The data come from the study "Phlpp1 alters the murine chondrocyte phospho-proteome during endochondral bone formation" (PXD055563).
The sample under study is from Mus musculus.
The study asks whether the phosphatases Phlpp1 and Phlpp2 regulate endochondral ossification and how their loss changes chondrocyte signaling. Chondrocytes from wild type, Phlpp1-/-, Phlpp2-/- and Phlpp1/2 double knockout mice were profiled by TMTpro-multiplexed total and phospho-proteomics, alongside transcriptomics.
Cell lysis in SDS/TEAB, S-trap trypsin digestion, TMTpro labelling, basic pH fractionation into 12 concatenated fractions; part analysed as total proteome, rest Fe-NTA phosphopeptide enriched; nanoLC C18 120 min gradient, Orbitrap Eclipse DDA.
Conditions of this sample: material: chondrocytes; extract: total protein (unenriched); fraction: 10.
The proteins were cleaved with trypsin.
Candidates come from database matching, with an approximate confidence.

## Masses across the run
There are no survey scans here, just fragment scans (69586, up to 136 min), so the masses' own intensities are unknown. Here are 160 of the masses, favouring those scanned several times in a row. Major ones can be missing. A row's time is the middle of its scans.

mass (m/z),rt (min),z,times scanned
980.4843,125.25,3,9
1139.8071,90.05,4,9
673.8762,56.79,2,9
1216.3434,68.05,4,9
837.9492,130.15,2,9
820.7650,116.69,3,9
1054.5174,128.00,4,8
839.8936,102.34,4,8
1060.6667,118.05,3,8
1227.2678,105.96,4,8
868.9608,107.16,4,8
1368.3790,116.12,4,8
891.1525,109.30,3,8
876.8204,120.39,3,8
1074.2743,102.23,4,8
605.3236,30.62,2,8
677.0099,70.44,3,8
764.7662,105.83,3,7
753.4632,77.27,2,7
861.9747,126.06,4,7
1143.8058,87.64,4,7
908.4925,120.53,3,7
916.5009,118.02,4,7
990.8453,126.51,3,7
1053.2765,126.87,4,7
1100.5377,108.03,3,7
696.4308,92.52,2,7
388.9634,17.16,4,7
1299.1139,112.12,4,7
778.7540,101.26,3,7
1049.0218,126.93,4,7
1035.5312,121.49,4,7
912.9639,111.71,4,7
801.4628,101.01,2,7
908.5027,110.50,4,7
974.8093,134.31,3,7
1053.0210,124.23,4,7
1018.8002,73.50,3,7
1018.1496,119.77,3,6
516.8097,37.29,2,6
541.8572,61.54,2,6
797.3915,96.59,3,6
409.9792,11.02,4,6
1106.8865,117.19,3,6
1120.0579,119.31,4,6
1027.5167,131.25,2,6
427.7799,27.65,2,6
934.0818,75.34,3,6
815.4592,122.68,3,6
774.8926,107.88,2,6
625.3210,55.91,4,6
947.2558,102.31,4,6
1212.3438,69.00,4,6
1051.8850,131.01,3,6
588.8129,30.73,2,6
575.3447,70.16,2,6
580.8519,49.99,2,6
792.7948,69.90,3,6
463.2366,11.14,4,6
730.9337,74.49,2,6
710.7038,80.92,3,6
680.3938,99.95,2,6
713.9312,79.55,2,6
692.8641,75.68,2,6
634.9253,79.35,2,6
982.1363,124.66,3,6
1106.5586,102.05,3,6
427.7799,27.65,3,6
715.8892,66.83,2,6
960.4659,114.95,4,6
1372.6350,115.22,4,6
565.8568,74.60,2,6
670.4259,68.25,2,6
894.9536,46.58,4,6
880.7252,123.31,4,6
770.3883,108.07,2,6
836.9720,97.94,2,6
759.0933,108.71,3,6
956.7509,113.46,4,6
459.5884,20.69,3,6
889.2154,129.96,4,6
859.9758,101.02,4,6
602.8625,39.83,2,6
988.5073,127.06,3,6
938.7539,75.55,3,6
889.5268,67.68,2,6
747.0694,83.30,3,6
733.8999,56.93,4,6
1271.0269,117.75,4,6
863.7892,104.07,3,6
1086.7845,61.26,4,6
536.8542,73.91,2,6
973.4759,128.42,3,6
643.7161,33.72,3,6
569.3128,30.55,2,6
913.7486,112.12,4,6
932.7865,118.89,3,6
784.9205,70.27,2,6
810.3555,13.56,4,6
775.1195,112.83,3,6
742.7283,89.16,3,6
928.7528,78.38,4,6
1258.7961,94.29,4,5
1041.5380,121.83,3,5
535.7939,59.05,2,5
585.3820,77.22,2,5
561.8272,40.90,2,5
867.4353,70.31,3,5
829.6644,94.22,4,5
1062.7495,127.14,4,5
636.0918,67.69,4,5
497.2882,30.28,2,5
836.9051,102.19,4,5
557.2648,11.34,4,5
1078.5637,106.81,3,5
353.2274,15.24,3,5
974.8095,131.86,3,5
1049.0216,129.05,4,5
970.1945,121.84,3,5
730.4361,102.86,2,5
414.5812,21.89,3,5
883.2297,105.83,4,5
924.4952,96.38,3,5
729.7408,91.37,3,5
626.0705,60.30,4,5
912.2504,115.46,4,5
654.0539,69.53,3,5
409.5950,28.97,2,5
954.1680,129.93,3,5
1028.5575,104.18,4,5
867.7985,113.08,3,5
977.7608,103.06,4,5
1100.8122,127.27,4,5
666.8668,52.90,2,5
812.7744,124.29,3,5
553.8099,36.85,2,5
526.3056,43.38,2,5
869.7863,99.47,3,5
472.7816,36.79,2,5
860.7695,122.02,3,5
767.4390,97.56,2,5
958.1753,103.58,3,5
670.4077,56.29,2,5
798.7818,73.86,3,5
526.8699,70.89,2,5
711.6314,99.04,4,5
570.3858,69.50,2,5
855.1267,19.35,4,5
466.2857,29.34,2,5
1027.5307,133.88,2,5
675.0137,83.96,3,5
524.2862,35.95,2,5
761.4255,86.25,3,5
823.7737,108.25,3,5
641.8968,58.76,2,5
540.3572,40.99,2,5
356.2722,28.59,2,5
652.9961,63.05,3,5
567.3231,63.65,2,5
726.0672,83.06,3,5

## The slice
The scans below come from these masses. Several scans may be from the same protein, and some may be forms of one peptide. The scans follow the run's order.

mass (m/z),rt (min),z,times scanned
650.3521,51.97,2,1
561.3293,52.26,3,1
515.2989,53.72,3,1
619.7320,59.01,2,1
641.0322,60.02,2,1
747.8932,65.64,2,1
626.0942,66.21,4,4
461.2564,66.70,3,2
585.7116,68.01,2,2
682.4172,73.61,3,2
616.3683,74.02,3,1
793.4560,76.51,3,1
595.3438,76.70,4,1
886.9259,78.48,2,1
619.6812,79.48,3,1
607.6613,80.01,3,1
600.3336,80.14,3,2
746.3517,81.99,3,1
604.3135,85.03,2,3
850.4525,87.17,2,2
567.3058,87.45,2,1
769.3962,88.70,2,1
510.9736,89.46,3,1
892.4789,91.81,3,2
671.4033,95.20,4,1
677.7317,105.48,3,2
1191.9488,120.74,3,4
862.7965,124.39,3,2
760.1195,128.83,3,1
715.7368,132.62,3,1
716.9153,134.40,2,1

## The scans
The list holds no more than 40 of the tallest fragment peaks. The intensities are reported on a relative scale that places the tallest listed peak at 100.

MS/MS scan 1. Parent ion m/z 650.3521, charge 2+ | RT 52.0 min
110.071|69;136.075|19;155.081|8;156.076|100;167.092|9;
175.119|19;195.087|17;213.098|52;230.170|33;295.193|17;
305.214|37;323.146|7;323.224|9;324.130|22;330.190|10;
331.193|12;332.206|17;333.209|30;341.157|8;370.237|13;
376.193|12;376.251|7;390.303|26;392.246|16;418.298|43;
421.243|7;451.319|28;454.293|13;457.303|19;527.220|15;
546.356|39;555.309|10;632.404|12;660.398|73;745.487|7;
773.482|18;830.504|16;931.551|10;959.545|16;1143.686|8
Ion assignments:
156.076 y1 +H
213.098 y2 +G
341.157 y3 +Q
527.220 y5 +GE
418.298 b1 +(+304.21)-I
546.356 b2 +Q
660.398 b3 +N
773.482 b4 +I
830.504 b5 +G
959.545 b6 +E
195.087 y2-18
323.146 y3-18
324.130 y3-17
390.303 a1
632.404 a3
745.487 a4
931.551 a6
110.071 immonium H
305.214 tag ion
Sequence: (+304.21)-IQNIGEQGH 99%

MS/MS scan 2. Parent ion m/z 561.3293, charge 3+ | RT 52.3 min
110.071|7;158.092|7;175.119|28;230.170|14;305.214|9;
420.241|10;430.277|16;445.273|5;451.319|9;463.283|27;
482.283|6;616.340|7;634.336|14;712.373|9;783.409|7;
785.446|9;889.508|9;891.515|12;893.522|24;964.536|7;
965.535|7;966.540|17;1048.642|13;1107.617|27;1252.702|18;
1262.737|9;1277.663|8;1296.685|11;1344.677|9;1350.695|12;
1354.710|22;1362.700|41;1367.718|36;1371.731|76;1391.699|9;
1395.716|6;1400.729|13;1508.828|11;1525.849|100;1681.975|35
Ion assignments:
175.119 y1 +R
430.277 y4 +LAA
616.340 y6 +GE
1048.642 y7 +K(+304.21)
1262.737 y9 +VD
420.241 b1 +(+304.21)-D
634.336 b3 +VD
1252.702 b6 +K(+304.21)GE
158.092 y1-17
1681.975 prec
305.214 tag ion
Sequence: (+304.21)-DVDK(+304.21)GELAAR 99%

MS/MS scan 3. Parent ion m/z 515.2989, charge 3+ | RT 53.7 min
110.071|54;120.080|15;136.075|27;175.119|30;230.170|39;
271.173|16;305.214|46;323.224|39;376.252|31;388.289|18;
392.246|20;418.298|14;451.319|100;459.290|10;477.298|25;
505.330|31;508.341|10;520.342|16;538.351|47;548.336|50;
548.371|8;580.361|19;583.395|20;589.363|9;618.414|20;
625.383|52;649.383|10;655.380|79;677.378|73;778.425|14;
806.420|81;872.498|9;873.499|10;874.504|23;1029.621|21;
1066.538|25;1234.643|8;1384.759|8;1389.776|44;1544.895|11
Ion assignments:
451.319 y1 +K(+304.21)
538.351 y2 +S
625.383 y3 +S
376.252 b1 +(+304.21)-A
477.298 b2 +T
548.336 b3 +A
677.378 b4 +E
806.420 b5 +E
459.290 b2-18
520.342 a3
649.383 a4
778.425 a5
305.214 tag ion
Sequence: (+304.21)-ATAEEISSK(+304.21) 99%

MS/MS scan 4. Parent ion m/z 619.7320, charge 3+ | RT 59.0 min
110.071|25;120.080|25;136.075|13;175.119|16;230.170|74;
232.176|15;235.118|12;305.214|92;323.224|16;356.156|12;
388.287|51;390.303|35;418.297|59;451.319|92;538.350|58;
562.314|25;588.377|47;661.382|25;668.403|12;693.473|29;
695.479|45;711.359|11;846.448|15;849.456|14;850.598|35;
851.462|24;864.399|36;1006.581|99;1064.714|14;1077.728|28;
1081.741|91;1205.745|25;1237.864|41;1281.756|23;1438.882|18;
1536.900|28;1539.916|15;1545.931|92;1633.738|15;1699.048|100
Ion assignments:
451.319 y1 +K(+304.21)
538.350 y2 +S
1006.581 y7
1438.882 y8 +K(+304.21)
418.297 b1 +(+304.21)-I
850.598 b2 +K(+304.21)
1205.745 b6
390.303 a1
356.156 int. PGSN
305.214 tag ion
Sequence: (+304.21)-IK(+304.21)PGSNISK(+304.21) via the M+1 peak 99%

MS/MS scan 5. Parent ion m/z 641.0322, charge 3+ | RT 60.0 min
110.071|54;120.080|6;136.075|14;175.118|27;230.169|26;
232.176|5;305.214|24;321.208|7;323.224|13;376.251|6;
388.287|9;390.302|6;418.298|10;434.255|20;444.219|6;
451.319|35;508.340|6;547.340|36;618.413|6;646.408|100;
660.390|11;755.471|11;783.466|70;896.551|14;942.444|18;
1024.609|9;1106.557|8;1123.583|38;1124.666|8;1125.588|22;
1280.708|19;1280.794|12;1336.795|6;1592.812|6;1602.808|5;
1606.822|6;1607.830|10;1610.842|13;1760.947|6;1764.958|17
Ion assignments:
175.118 y1 +R
444.219 y4 +PGD
942.444 y8
418.298 b1 +(+304.21)-L
390.302 a1
305.214 tag ion
Sequence: (+304.21)-LK(+304.21)EPQC(+57.02)LPGDR 65%

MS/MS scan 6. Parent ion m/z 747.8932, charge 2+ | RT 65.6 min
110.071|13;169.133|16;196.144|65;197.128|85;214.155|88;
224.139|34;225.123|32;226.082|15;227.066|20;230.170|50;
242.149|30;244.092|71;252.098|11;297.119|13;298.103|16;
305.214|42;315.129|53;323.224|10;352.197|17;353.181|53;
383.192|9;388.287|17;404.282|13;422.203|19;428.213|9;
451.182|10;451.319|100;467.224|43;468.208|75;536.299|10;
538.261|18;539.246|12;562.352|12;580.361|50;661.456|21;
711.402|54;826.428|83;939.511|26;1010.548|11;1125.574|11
Ion assignments:
451.319 y1 +K(+304.21)
580.361 y2 +E
711.402 y3 +M
826.428 y4 +D
939.511 y5 +I
1010.548 y6 +A
1125.574 y7 +D
242.149 b2 +QI
562.352 y2-18
224.139 b2-18
225.123 b2-17
352.197 b3-18
353.181 b3-17
467.224 b4-18
468.208 b4-17
538.261 b5-18
539.246 b5-17
214.155 a2
244.092 int. QD
315.129 int. QDA
428.213 int. IQDA
305.214 tag ion
Sequence: QIQDAIDMEK(+304.21) 99%

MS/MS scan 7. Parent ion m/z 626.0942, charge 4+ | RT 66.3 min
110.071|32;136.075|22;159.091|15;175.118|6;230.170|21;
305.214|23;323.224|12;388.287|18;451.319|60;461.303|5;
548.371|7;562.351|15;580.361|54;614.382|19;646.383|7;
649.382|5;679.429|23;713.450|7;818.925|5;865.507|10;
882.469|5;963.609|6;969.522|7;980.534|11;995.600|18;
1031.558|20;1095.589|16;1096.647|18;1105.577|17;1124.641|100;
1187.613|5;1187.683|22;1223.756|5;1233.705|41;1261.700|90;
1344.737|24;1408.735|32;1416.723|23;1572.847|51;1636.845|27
Ion assignments:
451.319 y1 +K(+304.21)
580.361 y2 +E
679.429 y3 +V
865.507 y4 +W
980.534 y5 +D
995.600 b3 +(+304.21)-K(+304.21)EE
1124.641 b4 +E
1261.700 b5 +H
1408.735 b6 +M(+15.99)
1636.845 b8 +ID
818.925 b8^2+
562.351 y2-18
1344.737 b6-64
1572.847 b8-64
1096.647 a4
1233.705 a5
110.071 immonium H
159.091 immonium W
305.214 tag ion
Sequence: (+304.21)-K(+304.21)EEEHM(+15.99)IDWVEK(+304.21) 99%

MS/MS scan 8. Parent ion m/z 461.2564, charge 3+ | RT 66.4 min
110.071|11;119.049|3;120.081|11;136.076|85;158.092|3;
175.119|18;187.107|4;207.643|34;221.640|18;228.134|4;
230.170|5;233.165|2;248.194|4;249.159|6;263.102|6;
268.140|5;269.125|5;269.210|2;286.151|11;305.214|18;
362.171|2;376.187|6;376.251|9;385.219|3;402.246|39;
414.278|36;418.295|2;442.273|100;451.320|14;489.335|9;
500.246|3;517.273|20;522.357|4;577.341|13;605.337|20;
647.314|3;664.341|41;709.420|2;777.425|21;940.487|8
Ion assignments:
175.119 y1 +R
402.246 y3 +VQ
517.273 y4 +D
664.341 y5 +F
777.425 y6 +L
940.487 y7 +Y
442.273 b1 +(+304.21)-H
221.640 b1^2+
605.337 b2 +Y
158.092 y1-17
286.151 y2-17
385.219 y3-17
500.246 y4-17
647.314 y5-17
414.278 a1
577.341 a2
228.134 int. VQ
263.102 int. FD
362.171 int. FDV
376.187 int. LFD
110.071 immonium H
120.081 immonium F
136.076 immonium Y
305.214 tag ion
Sequence: (+304.21)-HYLFDVQR 99%

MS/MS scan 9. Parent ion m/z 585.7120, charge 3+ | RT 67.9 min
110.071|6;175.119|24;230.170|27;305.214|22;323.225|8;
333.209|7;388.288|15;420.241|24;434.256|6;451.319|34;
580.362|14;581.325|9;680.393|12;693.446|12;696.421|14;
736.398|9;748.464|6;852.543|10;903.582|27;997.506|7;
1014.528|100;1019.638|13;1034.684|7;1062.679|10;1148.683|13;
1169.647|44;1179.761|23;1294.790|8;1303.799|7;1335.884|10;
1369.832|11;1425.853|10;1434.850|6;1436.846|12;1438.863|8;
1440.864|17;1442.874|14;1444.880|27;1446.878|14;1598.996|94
Ion assignments:
451.319 y1 +K(+304.21)
580.362 y2 +E
693.446 y3 +L
903.582 y5 +LP
1335.884 y6 +K(+304.21)
420.241 b1 +(+304.21)-D
852.543 b2 +K(+304.21)
1062.679 b4 +LP
1034.684 a4
305.214 tag ion
Sequence: (+304.21)-DK(+304.21)LPLEK(+304.21) 98%

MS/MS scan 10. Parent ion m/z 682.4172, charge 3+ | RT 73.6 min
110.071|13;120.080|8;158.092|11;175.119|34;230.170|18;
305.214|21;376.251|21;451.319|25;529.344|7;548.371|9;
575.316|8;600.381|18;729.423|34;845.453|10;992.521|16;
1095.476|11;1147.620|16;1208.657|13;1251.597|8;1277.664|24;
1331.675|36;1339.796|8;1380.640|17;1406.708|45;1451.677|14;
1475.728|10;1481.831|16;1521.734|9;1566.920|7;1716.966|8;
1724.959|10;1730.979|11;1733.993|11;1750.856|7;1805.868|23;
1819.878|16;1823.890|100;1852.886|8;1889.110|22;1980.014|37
Ion assignments:
451.319 y1 +K(+304.21)
376.251 b1 +(+304.21)-A
1481.831 b11
305.214 tag ion
Sequence: (+304.21)-APRPTIINAENLK(+304.21) 90%
Likely also present: (+304.21)-AM(+15.99)DEERFDEAIQLR/3 at m/z 681.68, with y1 175.119, y4 529.344, y5 600.381, y6 729.423, y9 1147.620

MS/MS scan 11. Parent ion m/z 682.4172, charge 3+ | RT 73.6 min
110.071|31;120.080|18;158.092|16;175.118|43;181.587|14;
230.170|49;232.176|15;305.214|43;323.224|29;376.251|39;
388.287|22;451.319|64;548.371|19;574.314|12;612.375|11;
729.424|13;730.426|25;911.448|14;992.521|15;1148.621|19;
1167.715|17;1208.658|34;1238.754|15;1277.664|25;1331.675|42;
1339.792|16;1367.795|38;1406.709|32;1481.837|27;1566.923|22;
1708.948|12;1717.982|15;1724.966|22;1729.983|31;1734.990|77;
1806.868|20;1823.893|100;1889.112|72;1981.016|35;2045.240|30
Same precursor as scan 10 and at about the same time. The peaks in common include that scan's b1, b11 and y1.
Ion assignments:
451.319 y1 +K(+304.21)
376.251 b1 +(+304.21)-A
1167.715 b8
1238.754 b9 +A
1367.795 b10 +E
1481.837 b11 +N
612.375 b3-17
1339.792 a10
2045.240 prec
305.214 tag ion
Sequence: (+304.21)-APRPTIINAENLK(+304.21) 99%

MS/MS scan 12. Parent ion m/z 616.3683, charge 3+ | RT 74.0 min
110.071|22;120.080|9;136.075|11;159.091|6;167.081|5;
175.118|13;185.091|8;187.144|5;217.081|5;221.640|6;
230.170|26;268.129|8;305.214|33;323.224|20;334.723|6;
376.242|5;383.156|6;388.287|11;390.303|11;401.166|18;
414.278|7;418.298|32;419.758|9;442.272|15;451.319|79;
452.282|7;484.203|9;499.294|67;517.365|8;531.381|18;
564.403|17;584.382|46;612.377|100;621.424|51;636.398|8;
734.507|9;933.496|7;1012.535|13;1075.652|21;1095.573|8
Ion assignments:
451.319 y1 +K(+304.21)
564.403 y2 +L
621.424 y3 +G
734.507 y4 +L
442.272 b1 +(+304.21)-H
221.640 b1^2+
499.294 b2 +G
612.377 b3 +L
1012.535 b7
1095.573 b8-18
414.278 a1
584.382 a3
167.081 int. PS-18
185.091 int. PS
217.081 int. TD
401.166 int. PSTD
110.071 immonium H
305.214 tag ion
Sequence: (+304.21)-HGLPSTDTLGLK(+304.21) 99%

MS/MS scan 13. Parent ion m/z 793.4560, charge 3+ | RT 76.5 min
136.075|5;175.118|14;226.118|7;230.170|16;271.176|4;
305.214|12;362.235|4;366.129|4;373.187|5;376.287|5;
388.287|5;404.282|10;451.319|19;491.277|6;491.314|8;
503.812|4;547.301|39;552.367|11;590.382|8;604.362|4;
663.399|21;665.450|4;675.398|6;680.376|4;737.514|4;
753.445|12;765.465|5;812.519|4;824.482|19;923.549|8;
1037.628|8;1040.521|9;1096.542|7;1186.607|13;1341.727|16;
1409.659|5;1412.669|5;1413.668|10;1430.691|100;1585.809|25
Ion assignments:
451.319 y1 +K(+304.21)
552.367 y2 +T
665.450 y3 +I
812.519 y4 +F
1037.628 y6 +PQ
737.514 b1 +(+304.21)-K(+304.21)
503.812 b4^2+ +GPN(+0.98)
1341.727 b7 +GYD
923.549 y5-17
136.075 immonium Y
305.214 tag ion
Sequence: (+304.21)-K(+304.21)GPN(+0.98)GYDPQFITK(+304.21) 95%

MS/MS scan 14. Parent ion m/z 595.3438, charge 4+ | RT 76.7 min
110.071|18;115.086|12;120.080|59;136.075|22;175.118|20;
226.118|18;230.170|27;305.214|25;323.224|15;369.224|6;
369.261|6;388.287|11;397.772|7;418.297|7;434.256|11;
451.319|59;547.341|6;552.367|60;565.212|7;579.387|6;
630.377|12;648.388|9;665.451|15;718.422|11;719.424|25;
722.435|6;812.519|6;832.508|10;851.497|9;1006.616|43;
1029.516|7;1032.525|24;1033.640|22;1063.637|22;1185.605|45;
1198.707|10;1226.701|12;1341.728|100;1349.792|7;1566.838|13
Same neutral mass as scan 13, at another charge and at about the same time. Recurring here: scan 13's b7, y1, y2, y3 and y4.
Ion assignments:
451.319 y1 +K(+304.21)
552.367 y2 +T
665.451 y3 +I
812.519 y4 +F
369.261 b1^2+ +(+304.21)-K(+304.21)
397.772 b2^2+ +G
1006.616 b4 +PN(+0.98)
1063.637 b5 +G
1226.701 b6 +Y
1341.728 b7 +D
1566.838 b9 +PQ
1198.707 a6
226.118 int. PQ
120.080 immonium F
136.075 immonium Y
305.214 tag ion
Sequence: (+304.21)-K(+304.21)GPN(+0.98)GYDPQFITK(+304.21) 98%

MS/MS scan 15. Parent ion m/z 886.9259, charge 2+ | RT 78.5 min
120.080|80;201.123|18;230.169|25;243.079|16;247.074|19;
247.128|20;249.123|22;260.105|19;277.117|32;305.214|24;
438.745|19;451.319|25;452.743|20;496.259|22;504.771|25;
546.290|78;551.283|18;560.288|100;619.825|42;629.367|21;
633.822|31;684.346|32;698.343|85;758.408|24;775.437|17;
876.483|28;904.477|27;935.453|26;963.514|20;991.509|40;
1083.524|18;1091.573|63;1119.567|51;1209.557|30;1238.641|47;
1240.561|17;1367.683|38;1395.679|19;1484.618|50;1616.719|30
Ion assignments:
247.128 y2 +DI
775.437 b5
904.477 b6 +E
452.743 b6^2+
991.509 b7 +S
496.259 b7^2+
1119.567 b8 +Q
560.288 b8^2+
633.822 b9^2+ +F
1395.679 b10 +E
698.343 b10^2+
629.367 b4-17
758.408 b5-17
551.283 b8-18^2+
876.483 a6
963.514 a7
1091.573 a8
1367.683 a10
247.074 int. MD
249.123 int. FE-28
277.117 int. FE
120.080 immonium F
305.214 tag ion
Sequence: (+304.21)-RAGGEESQFEMDI 99%

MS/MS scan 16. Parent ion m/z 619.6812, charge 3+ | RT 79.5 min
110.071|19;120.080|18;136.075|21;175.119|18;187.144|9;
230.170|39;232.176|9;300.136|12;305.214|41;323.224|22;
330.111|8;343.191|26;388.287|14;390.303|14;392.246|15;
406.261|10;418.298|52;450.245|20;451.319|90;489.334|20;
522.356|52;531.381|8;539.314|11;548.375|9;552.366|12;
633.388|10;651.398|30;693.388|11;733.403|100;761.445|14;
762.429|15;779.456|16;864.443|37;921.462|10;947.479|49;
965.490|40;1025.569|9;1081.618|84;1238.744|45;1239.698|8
Ion assignments:
451.319 y1 +K(+304.21)
522.356 y2 +A
651.398 y3 +E
779.456 y4 +Q
418.298 b1 +(+304.21)-I
489.334 b2 +A
733.403 b4 +ED
864.443 b5 +M
965.490 b6 +T
633.388 y3-18
761.445 y4-18
762.429 y4-17
947.479 b6-18
390.303 a1
305.214 tag ion
Sequence: (+304.21)-IAEDMTIQEAK(+304.21) 99%

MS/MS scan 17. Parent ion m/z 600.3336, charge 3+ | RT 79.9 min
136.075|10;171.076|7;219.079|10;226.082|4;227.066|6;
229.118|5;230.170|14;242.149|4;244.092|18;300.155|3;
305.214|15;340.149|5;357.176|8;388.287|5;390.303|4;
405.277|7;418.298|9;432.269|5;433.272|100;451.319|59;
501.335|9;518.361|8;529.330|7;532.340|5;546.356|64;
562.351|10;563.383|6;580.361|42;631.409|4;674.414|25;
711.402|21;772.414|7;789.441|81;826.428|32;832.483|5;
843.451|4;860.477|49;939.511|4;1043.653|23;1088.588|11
Against scan 6, the neutral mass is about 304.21 Da heavier. The peaks in common include scan 6's y1, y2, y3, y4 and y5. Shifted by that mass: scan 6's b2 to 546.356.
Ion assignments:
451.319 y1 +K(+304.21)
580.361 y2 +E
711.402 y3 +M
826.428 y4 +D
939.511 y5 +I
433.272 b1 +(+304.21)-Q
546.356 b2 +I
674.414 b3 +Q
789.441 b4 +D
860.477 b5 +A
1088.588 b7 +ID
562.351 y2-18
529.330 b2-17
772.414 b4-17
843.451 b5-17
405.277 a1
518.361 a2
832.483 a5
229.118 int. ID
242.149 int. IQ
244.092 int. QD
300.155 int. DAI
357.176 int. IQD
305.214 tag ion
Sequence: (+304.21)-QIQDAIDMEK(+304.21) 99%

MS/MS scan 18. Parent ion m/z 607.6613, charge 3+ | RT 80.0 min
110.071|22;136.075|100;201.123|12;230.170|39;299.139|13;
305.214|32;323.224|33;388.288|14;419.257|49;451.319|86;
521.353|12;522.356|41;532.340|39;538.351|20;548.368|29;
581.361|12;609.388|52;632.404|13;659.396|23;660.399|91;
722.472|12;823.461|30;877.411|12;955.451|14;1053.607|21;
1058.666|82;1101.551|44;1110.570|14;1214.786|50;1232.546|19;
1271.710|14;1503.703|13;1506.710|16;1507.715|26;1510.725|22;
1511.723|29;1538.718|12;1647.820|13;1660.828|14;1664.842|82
Ion assignments: none made
Sequence: not identified

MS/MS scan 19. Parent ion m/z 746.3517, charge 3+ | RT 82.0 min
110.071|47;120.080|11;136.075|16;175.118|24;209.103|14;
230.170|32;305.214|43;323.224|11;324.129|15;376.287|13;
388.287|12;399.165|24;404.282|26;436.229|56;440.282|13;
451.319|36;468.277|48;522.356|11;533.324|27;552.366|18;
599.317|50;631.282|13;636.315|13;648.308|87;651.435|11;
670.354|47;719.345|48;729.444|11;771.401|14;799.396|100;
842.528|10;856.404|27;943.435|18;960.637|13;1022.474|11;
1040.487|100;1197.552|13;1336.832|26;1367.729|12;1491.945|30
Ion assignments:
175.118 y1 +R
436.229 y3 +NF
648.308 y5 +PD
719.345 y6 +A
856.404 y7 +H
943.435 y8 +S
1040.487 y9 +P
468.277 b1 +(+304.21)-Y
599.317 b2 +M
670.354 b3 +A
799.396 b4 +E
1197.552 b7 +PWD
631.282 y5-17
1022.474 y9-18
440.282 a1
771.401 a4
209.103 int. HA
399.165 int. PWD
110.071 immonium H
120.080 immonium F
136.075 immonium Y
305.214 tag ion
Sequence: (+304.21)-YMAEPWDPSHAPDNFR 99%

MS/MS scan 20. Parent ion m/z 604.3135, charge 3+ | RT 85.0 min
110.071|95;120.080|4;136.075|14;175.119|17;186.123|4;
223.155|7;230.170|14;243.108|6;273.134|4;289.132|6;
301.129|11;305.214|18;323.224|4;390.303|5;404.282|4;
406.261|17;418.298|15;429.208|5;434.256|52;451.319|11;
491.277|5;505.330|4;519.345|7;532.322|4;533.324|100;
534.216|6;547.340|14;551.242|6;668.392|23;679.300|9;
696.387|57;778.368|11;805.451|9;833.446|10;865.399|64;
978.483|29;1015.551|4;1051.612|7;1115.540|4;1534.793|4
Ion assignments:
175.119 y1 +R
551.242 y4 +NMM
679.300 y5 +Q
778.368 y6 +V
865.399 y7 +S
978.483 y8 +I
1115.540 y9 +H
418.298 b1 +(+304.21)-L
533.324 b2 +D
696.387 b3 +Y
833.446 b4 +H
289.132 y2-17
534.216 y4-17
1015.551 b6-18
390.303 a1
505.330 a2
668.392 a3
805.451 a4
243.108 int. QN
273.134 int. YH-28
301.129 int. YH
429.208 int. SVQN
110.071 immonium H
136.075 immonium Y
305.214 tag ion
Sequence: (+304.21)-LDYHISVQNMMR 99%

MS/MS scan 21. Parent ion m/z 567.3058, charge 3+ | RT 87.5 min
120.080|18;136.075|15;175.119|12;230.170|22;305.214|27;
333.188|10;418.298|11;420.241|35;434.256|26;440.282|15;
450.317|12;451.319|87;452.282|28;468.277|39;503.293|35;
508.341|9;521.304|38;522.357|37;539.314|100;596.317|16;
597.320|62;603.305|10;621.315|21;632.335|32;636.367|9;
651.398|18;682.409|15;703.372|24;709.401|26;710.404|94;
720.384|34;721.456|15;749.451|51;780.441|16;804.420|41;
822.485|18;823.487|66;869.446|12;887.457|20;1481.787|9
Ion assignments:
175.119 y1 +R
333.188 y3 +GT
503.293 y5 +GL
632.335 y6 +E
703.372 y7 +A
804.420 y8 +T
452.282 b1 +(+304.21)-F
539.314 b2 +S
636.367 b3 +P
749.451 b4 +L
887.457 y9-64
521.304 b2-18
721.456 a4
120.080 immonium F
305.214 tag ion
Sequence: (+304.21)-FSPLM(+15.99)TAEGLGTR 99%

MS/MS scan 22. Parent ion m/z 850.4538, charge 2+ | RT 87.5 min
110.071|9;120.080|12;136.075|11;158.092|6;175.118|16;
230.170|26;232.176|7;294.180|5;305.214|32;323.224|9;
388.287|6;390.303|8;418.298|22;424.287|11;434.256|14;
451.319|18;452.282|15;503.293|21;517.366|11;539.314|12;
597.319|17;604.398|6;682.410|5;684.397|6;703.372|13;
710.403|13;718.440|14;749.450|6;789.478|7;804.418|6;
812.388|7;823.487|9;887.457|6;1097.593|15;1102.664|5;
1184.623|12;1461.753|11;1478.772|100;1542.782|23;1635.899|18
Same neutral mass as scan 21, at another charge and at about the same time. Recurring here: that scan's b1, b2, b4, y1, y5, y7 and y8.
Ion assignments:
175.118 y1 +R
503.293 y5
703.372 y7 +AE
804.418 y8 +T
452.282 b1 +(+304.21)-F
539.314 b2 +S
749.450 b4 +PL
158.092 y1-17
887.457 y9-64
1097.593 y11-64
1184.623 y12-64
424.287 a1
120.080 immonium F
305.214 tag ion
Sequence: (+304.21)-FSPLM(+15.99)TAEGLGTR 99%

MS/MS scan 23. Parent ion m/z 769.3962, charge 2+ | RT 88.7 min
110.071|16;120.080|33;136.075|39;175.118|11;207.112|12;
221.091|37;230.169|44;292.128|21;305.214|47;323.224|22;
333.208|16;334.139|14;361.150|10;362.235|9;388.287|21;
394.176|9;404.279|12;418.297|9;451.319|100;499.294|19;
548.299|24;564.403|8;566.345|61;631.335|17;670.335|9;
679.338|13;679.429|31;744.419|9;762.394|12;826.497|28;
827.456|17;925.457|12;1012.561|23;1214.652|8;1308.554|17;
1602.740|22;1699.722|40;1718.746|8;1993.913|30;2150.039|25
Ion assignments:
451.319 y1 +K(+304.21)
566.345 y2 +D
679.429 y3 +I
826.497 y4 +F
1012.561 y6 +GE
221.091 b2 +YG
292.128 b3 +A
361.150 b4-18
334.139 int. FGE
120.080 immonium F
136.075 immonium Y
305.214 tag ion
Sequence: YGASFGEFIDK(+304.21) 99%

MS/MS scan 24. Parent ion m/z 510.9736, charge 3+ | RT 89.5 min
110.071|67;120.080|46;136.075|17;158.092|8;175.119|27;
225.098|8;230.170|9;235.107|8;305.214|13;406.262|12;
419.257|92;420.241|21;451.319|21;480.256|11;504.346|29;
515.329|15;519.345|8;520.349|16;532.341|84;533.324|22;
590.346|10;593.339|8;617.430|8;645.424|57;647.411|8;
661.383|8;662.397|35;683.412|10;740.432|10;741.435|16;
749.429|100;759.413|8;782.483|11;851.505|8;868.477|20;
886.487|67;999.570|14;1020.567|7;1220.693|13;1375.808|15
Ion assignments:
175.119 y1 +R
515.329 y4 +VQL
662.397 y5 +F
749.429 y6 +S
886.487 y7 +H
999.570 y8 +L
419.257 b1 +(+304.21)-N
532.341 b2 +I
645.424 b3 +L
782.483 b4 +H
158.092 y1-17
868.477 y7-18
851.505 b5-18
504.346 a2
617.430 a3
225.098 int. HS
235.107 int. SF
110.071 immonium H
120.080 immonium F
305.214 tag ion
Sequence: (+304.21)-NILHSFVQLR 99%

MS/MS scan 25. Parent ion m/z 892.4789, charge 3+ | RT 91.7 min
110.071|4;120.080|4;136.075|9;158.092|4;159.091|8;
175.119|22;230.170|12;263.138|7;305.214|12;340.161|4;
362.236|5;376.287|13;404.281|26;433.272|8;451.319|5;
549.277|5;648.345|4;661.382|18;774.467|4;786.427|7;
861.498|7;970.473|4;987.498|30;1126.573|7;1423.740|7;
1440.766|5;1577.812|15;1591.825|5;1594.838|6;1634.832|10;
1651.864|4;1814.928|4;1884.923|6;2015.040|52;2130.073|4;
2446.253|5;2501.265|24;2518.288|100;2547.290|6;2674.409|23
Ion assignments:
175.119 y1 +R
549.277 y4 +TSW
648.345 y5 +V
987.498 y8 +PQN
1440.766 y12
1594.838 y14 +PG
1651.864 y15 +G
1814.928 y16 +Y
2015.040 y18 +LS
2130.073 y19 +D
362.236 b1 +(+304.21)-G
433.272 b2 +A
661.382 b4 +LD
774.467 b5 +L
861.498 b6 +S
158.092 y1-17
970.473 y8-17
1126.573 y9-17
1423.740 y12-17
1577.812 y14-17
1634.832 y15-17
1884.923 y17-17
340.161 int. PQN
136.075 immonium Y
159.091 immonium W
305.214 tag ion
Sequence: (+304.21)-GALDLSYGPGPSLRPQNVTSWR 99%

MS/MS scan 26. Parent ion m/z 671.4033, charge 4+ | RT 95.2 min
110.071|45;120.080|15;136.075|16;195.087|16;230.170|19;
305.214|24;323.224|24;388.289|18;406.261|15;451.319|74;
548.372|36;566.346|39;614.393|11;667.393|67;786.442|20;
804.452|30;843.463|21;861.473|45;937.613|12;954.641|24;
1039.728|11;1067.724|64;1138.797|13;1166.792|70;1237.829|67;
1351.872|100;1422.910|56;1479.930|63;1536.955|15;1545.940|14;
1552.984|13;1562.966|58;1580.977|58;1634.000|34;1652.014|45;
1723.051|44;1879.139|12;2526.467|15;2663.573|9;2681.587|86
Ion assignments:
451.319 y1 +K(+304.21)
566.346 y2 +D
667.393 y3 +T
804.452 y4 +H
861.473 y5 +G
954.641 b6
1067.724 b7 +L
1166.792 b8 +V
1237.829 b9 +A
1351.872 b10 +N
1422.910 b11 +A
1479.930 b12 +G
1580.977 b13 +T
1652.014 b14 +A
1723.051 b15 +A
1879.139 b17 +VG
786.442 y4-18
843.463 y5-18
614.393 b3-17
937.613 b6-17
1562.966 b13-18
1634.000 b14-18
1039.728 a7
1138.797 a8
1552.984 a13
195.087 int. GH
110.071 immonium H
305.214 tag ion
Sequence: (+304.21)-GRLPLLLVANAGTAAVGHTDK(+304.21) 99%

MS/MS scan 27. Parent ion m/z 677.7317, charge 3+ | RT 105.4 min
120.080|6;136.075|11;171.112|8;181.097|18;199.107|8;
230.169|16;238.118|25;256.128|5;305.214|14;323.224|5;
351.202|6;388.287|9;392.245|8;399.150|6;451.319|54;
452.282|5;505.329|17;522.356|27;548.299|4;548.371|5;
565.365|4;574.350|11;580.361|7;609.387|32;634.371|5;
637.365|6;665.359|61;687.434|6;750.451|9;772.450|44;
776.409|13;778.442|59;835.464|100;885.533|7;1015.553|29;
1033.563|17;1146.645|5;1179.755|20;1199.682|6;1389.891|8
Ion assignments:
451.319 y1 +K(+304.21)
522.356 y2 +A
609.387 y3 +S
772.450 y4 +Y
885.533 y5 +I
392.245 b1 +(+304.21)-S
505.329 b2 +L
665.359 b3 +C(+57.02)
778.442 b4 +L
835.464 b5 +G
1033.563 b7 +PT
1146.645 b8 +L
1015.553 b7-18
637.365 a3
750.451 a4
171.112 int. LG
181.097 int. PT-18
199.107 int. PT
238.118 int. GPT-18
256.128 int. GPT
136.075 immonium Y
305.214 tag ion
Sequence: (+304.21)-SLC(+57.02)LGPTLIYSAK(+304.21) 99%

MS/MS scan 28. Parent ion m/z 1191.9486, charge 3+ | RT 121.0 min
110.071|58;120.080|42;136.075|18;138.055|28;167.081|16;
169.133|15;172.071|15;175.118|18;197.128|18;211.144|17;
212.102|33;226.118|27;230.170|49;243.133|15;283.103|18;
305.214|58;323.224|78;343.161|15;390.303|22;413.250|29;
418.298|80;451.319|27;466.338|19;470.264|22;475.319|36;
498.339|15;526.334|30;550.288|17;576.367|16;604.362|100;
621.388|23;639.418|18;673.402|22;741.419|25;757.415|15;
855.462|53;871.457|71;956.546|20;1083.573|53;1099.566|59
Ion assignments: none made
Sequence: no confident match

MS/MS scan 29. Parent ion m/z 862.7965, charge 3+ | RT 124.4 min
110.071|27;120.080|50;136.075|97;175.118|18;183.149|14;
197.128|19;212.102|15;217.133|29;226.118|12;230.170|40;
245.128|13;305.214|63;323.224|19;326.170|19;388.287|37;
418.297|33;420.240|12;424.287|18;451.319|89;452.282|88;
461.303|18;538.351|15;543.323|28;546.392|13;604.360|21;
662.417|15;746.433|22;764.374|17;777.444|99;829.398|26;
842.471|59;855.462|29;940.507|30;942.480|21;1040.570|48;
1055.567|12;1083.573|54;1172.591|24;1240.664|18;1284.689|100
Ion assignments: none made
Sequence: unknown

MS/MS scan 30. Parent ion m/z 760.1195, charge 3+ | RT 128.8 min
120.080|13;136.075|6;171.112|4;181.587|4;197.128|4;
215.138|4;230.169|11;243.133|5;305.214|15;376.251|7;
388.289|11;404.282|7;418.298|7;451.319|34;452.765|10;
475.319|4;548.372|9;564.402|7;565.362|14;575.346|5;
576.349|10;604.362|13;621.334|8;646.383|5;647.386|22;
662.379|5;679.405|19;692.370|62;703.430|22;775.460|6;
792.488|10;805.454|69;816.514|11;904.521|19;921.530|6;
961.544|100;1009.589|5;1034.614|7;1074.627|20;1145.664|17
Ion assignments:
451.319 y1 +K(+304.21)
565.362 y2 +N
679.405 y3 +N
792.488 y4 +L
921.530 y5 +E
1034.614 y6 +L
621.334 b3 +(+304.21)-C(+57.02)VG
692.370 b4 +A
805.454 b5 +L
904.521 b6 +V
961.544 b7 +G
1074.627 b8 +L
1145.664 b9 +A
662.379 y3-17
775.460 y4-17
171.112 int. GL
215.138 int. LE-28
243.133 int. LE
305.214 tag ion
Sequence: (+304.21)-C(+57.02)VGALVGLAVLELNNK(+304.21) 99%

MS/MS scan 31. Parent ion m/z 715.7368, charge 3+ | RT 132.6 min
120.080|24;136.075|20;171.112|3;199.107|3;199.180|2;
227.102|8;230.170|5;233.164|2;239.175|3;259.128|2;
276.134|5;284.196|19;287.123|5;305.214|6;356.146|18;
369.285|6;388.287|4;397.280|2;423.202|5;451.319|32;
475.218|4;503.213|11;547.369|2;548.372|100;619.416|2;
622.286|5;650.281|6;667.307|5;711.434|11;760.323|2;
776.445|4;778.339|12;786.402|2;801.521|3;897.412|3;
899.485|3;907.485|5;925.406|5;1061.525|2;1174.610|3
Ion assignments:
451.319 y1 +K(+304.21)
548.372 y2 +P
711.434 y3 +Y
171.112 b2 +LG
284.196 b3 +L
397.280 b4 +I
899.485 b8
1174.610 b10 +FQ
369.285 a4
199.107 int. PE-28
227.102 int. PE
276.134 int. FQ
356.146 int. PEE
423.202 int. FFQ
503.213 int. PEEF
650.281 int. PEEFF
778.339 int. PEEFFQ
120.080 immonium F
136.075 immonium Y
305.214 tag ion
Sequence: LGLIPEEFFQFLYPK(+304.21) 99%

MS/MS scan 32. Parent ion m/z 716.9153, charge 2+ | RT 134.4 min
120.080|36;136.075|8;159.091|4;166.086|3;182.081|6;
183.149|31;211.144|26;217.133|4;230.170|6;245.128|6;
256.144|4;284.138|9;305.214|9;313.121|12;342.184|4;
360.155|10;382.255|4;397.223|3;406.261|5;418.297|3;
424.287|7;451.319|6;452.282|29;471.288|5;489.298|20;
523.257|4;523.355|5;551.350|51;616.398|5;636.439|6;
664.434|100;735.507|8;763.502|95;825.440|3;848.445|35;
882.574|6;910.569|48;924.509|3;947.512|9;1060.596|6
Ion assignments:
182.081 y1 +Y
313.121 y2 +M
523.257 y4 +PL
452.282 b1 +(+304.21)-F
551.350 b2 +V
664.434 b3 +L
763.502 b4 +V
910.569 b5 +F
424.287 a1
523.355 a2
636.439 a3
735.507 a4
882.574 a5
183.149 int. PL-28
211.144 int. PL
217.133 int. FP-28
245.128 int. FP
342.184 int. PLM
120.080 immonium F
136.075 immonium Y
305.214 tag ion
Sequence: (+304.21)-FVLVFPLMY 99%

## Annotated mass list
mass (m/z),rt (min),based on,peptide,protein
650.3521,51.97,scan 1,(+304.21)-IQNIGEQGH,Pdxdc1
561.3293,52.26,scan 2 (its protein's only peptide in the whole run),(+304.21)-DVDK(+304.21)GELAAR,Rdh11 (rests on one peptide)
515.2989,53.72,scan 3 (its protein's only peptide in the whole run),(+304.21)-ATAEEISSK(+304.21),Decr1 (rests on one peptide)
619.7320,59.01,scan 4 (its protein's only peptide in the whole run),(+304.21)-IK(+304.21)PGSNISK(+304.21) via the M+1 peak,Mov10 (rests on one peptide)
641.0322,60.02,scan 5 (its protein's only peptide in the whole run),(+304.21)-LK(+304.21)EPQC(+57.02)LPGDR (uncertain),"Itpkb, if the peptide is right (rests on one peptide)"
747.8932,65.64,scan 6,QIQDAIDMEK(+304.21),Atp5pb
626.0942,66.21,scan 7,(+304.21)-K(+304.21)EEEHM(+15.99)IDWVEK(+304.21),Atp5pb
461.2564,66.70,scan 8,(+304.21)-HYLFDVQR,Atp5pb
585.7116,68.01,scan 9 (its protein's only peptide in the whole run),(+304.21)-DK(+304.21)LPLEK(+304.21),Kat2b (rests on one peptide)
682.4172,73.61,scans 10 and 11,(+304.21)-APRPTIINAENLK(+304.21),Prrc2b
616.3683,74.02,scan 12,(+304.21)-HGLPSTDTLGLK(+304.21),Slc12a4
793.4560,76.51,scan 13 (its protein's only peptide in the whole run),(+304.21)-K(+304.21)GPN(+0.98)GYDPQFITK(+304.21),Mov10 (rests on one peptide)
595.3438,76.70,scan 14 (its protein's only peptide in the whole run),(+304.21)-K(+304.21)GPN(+0.98)GYDPQFITK(+304.21),Mov10 (rests on one peptide)
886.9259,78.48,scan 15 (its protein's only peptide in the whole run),(+304.21)-RAGGEESQFEMDI,Eif4ebp1 (rests on one peptide)
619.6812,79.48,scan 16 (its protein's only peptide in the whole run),(+304.21)-IAEDMTIQEAK(+304.21),Fas (rests on one peptide)
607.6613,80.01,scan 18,unknown,-
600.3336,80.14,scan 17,(+304.21)-QIQDAIDMEK(+304.21),Atp5pb
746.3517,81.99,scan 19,(+304.21)-YMAEPWDPSHAPDNFR,Slc12a4
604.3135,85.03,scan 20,(+304.21)-LDYHISVQNMMR,Atp5pb
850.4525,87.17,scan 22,(+304.21)-FSPLM(+15.99)TAEGLGTR,Pdxdc1
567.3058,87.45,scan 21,(+304.21)-FSPLM(+15.99)TAEGLGTR,Pdxdc1
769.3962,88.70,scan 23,YGASFGEFIDK(+304.21),Atp5pb
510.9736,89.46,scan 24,(+304.21)-NILHSFVQLR,Exoc5
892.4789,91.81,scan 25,(+304.21)-GALDLSYGPGPSLRPQNVTSWR,Prrc2b
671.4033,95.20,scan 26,(+304.21)-GRLPLLLVANAGTAAVGHTDK(+304.21),Pdxdc1
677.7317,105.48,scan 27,(+304.21)-SLC(+57.02)LGPTLIYSAK(+304.21),Sdhc
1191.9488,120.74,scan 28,unknown,-
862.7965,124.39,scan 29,unknown,-
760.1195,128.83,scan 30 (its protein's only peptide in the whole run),(+304.21)-C(+57.02)VGALVGLAVLELNNK(+304.21),Ctr9 (rests on one peptide)
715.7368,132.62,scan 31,LGLIPEEFFQFLYPK(+304.21),Atp5pb
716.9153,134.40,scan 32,(+304.21)-FVLVFPLMY,Sdhc

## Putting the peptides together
- Scans 1, 21, 22 and 26: 3 peptides of Pyridoxal-dependent decarboxylase domain-containing protein 1 (Pdxdc1, Q99K01). These scans cover residues 82-90, 232-252 and 459-471 of its 787 residues.
- Scans 4, 13 and 14: 2 peptides of Putative helicase MOV-10 (Mov10, P23249). These scans cover residues 93-101 and 716-728 of its 1004 residues.
- Scans 6, 7, 8, 17, 20, 23 and 31: 6 peptides of ATP synthase peripheral stalk subunit b, mitochondrial (Atp5pb, Q9CQQ7). These scans cover residues 56-70, 116-126, 145-154, 164-171, 197-208 and 210-221 of its 256 residues.
- Scans 10, 11 and 25: 2 peptides of Protein PRRC2B (Prrc2b, Q7TPM1). These scans cover residues 189-210 and 346-358 of its 1486 residues.
- Scans 12 and 19: 2 peptides of Solute carrier family 12 member 4 (Slc12a4, Q9JIS8). These scans cover residues 394-405 and 989-1004 of its 1085 residues.
- Scans 27 and 32: 2 peptides of Succinate dehydrogenase cytochrome b560 subunit, mitochondrial (Sdhc, Q9CZB0). These scans cover residues 105-126 of its 169 residues.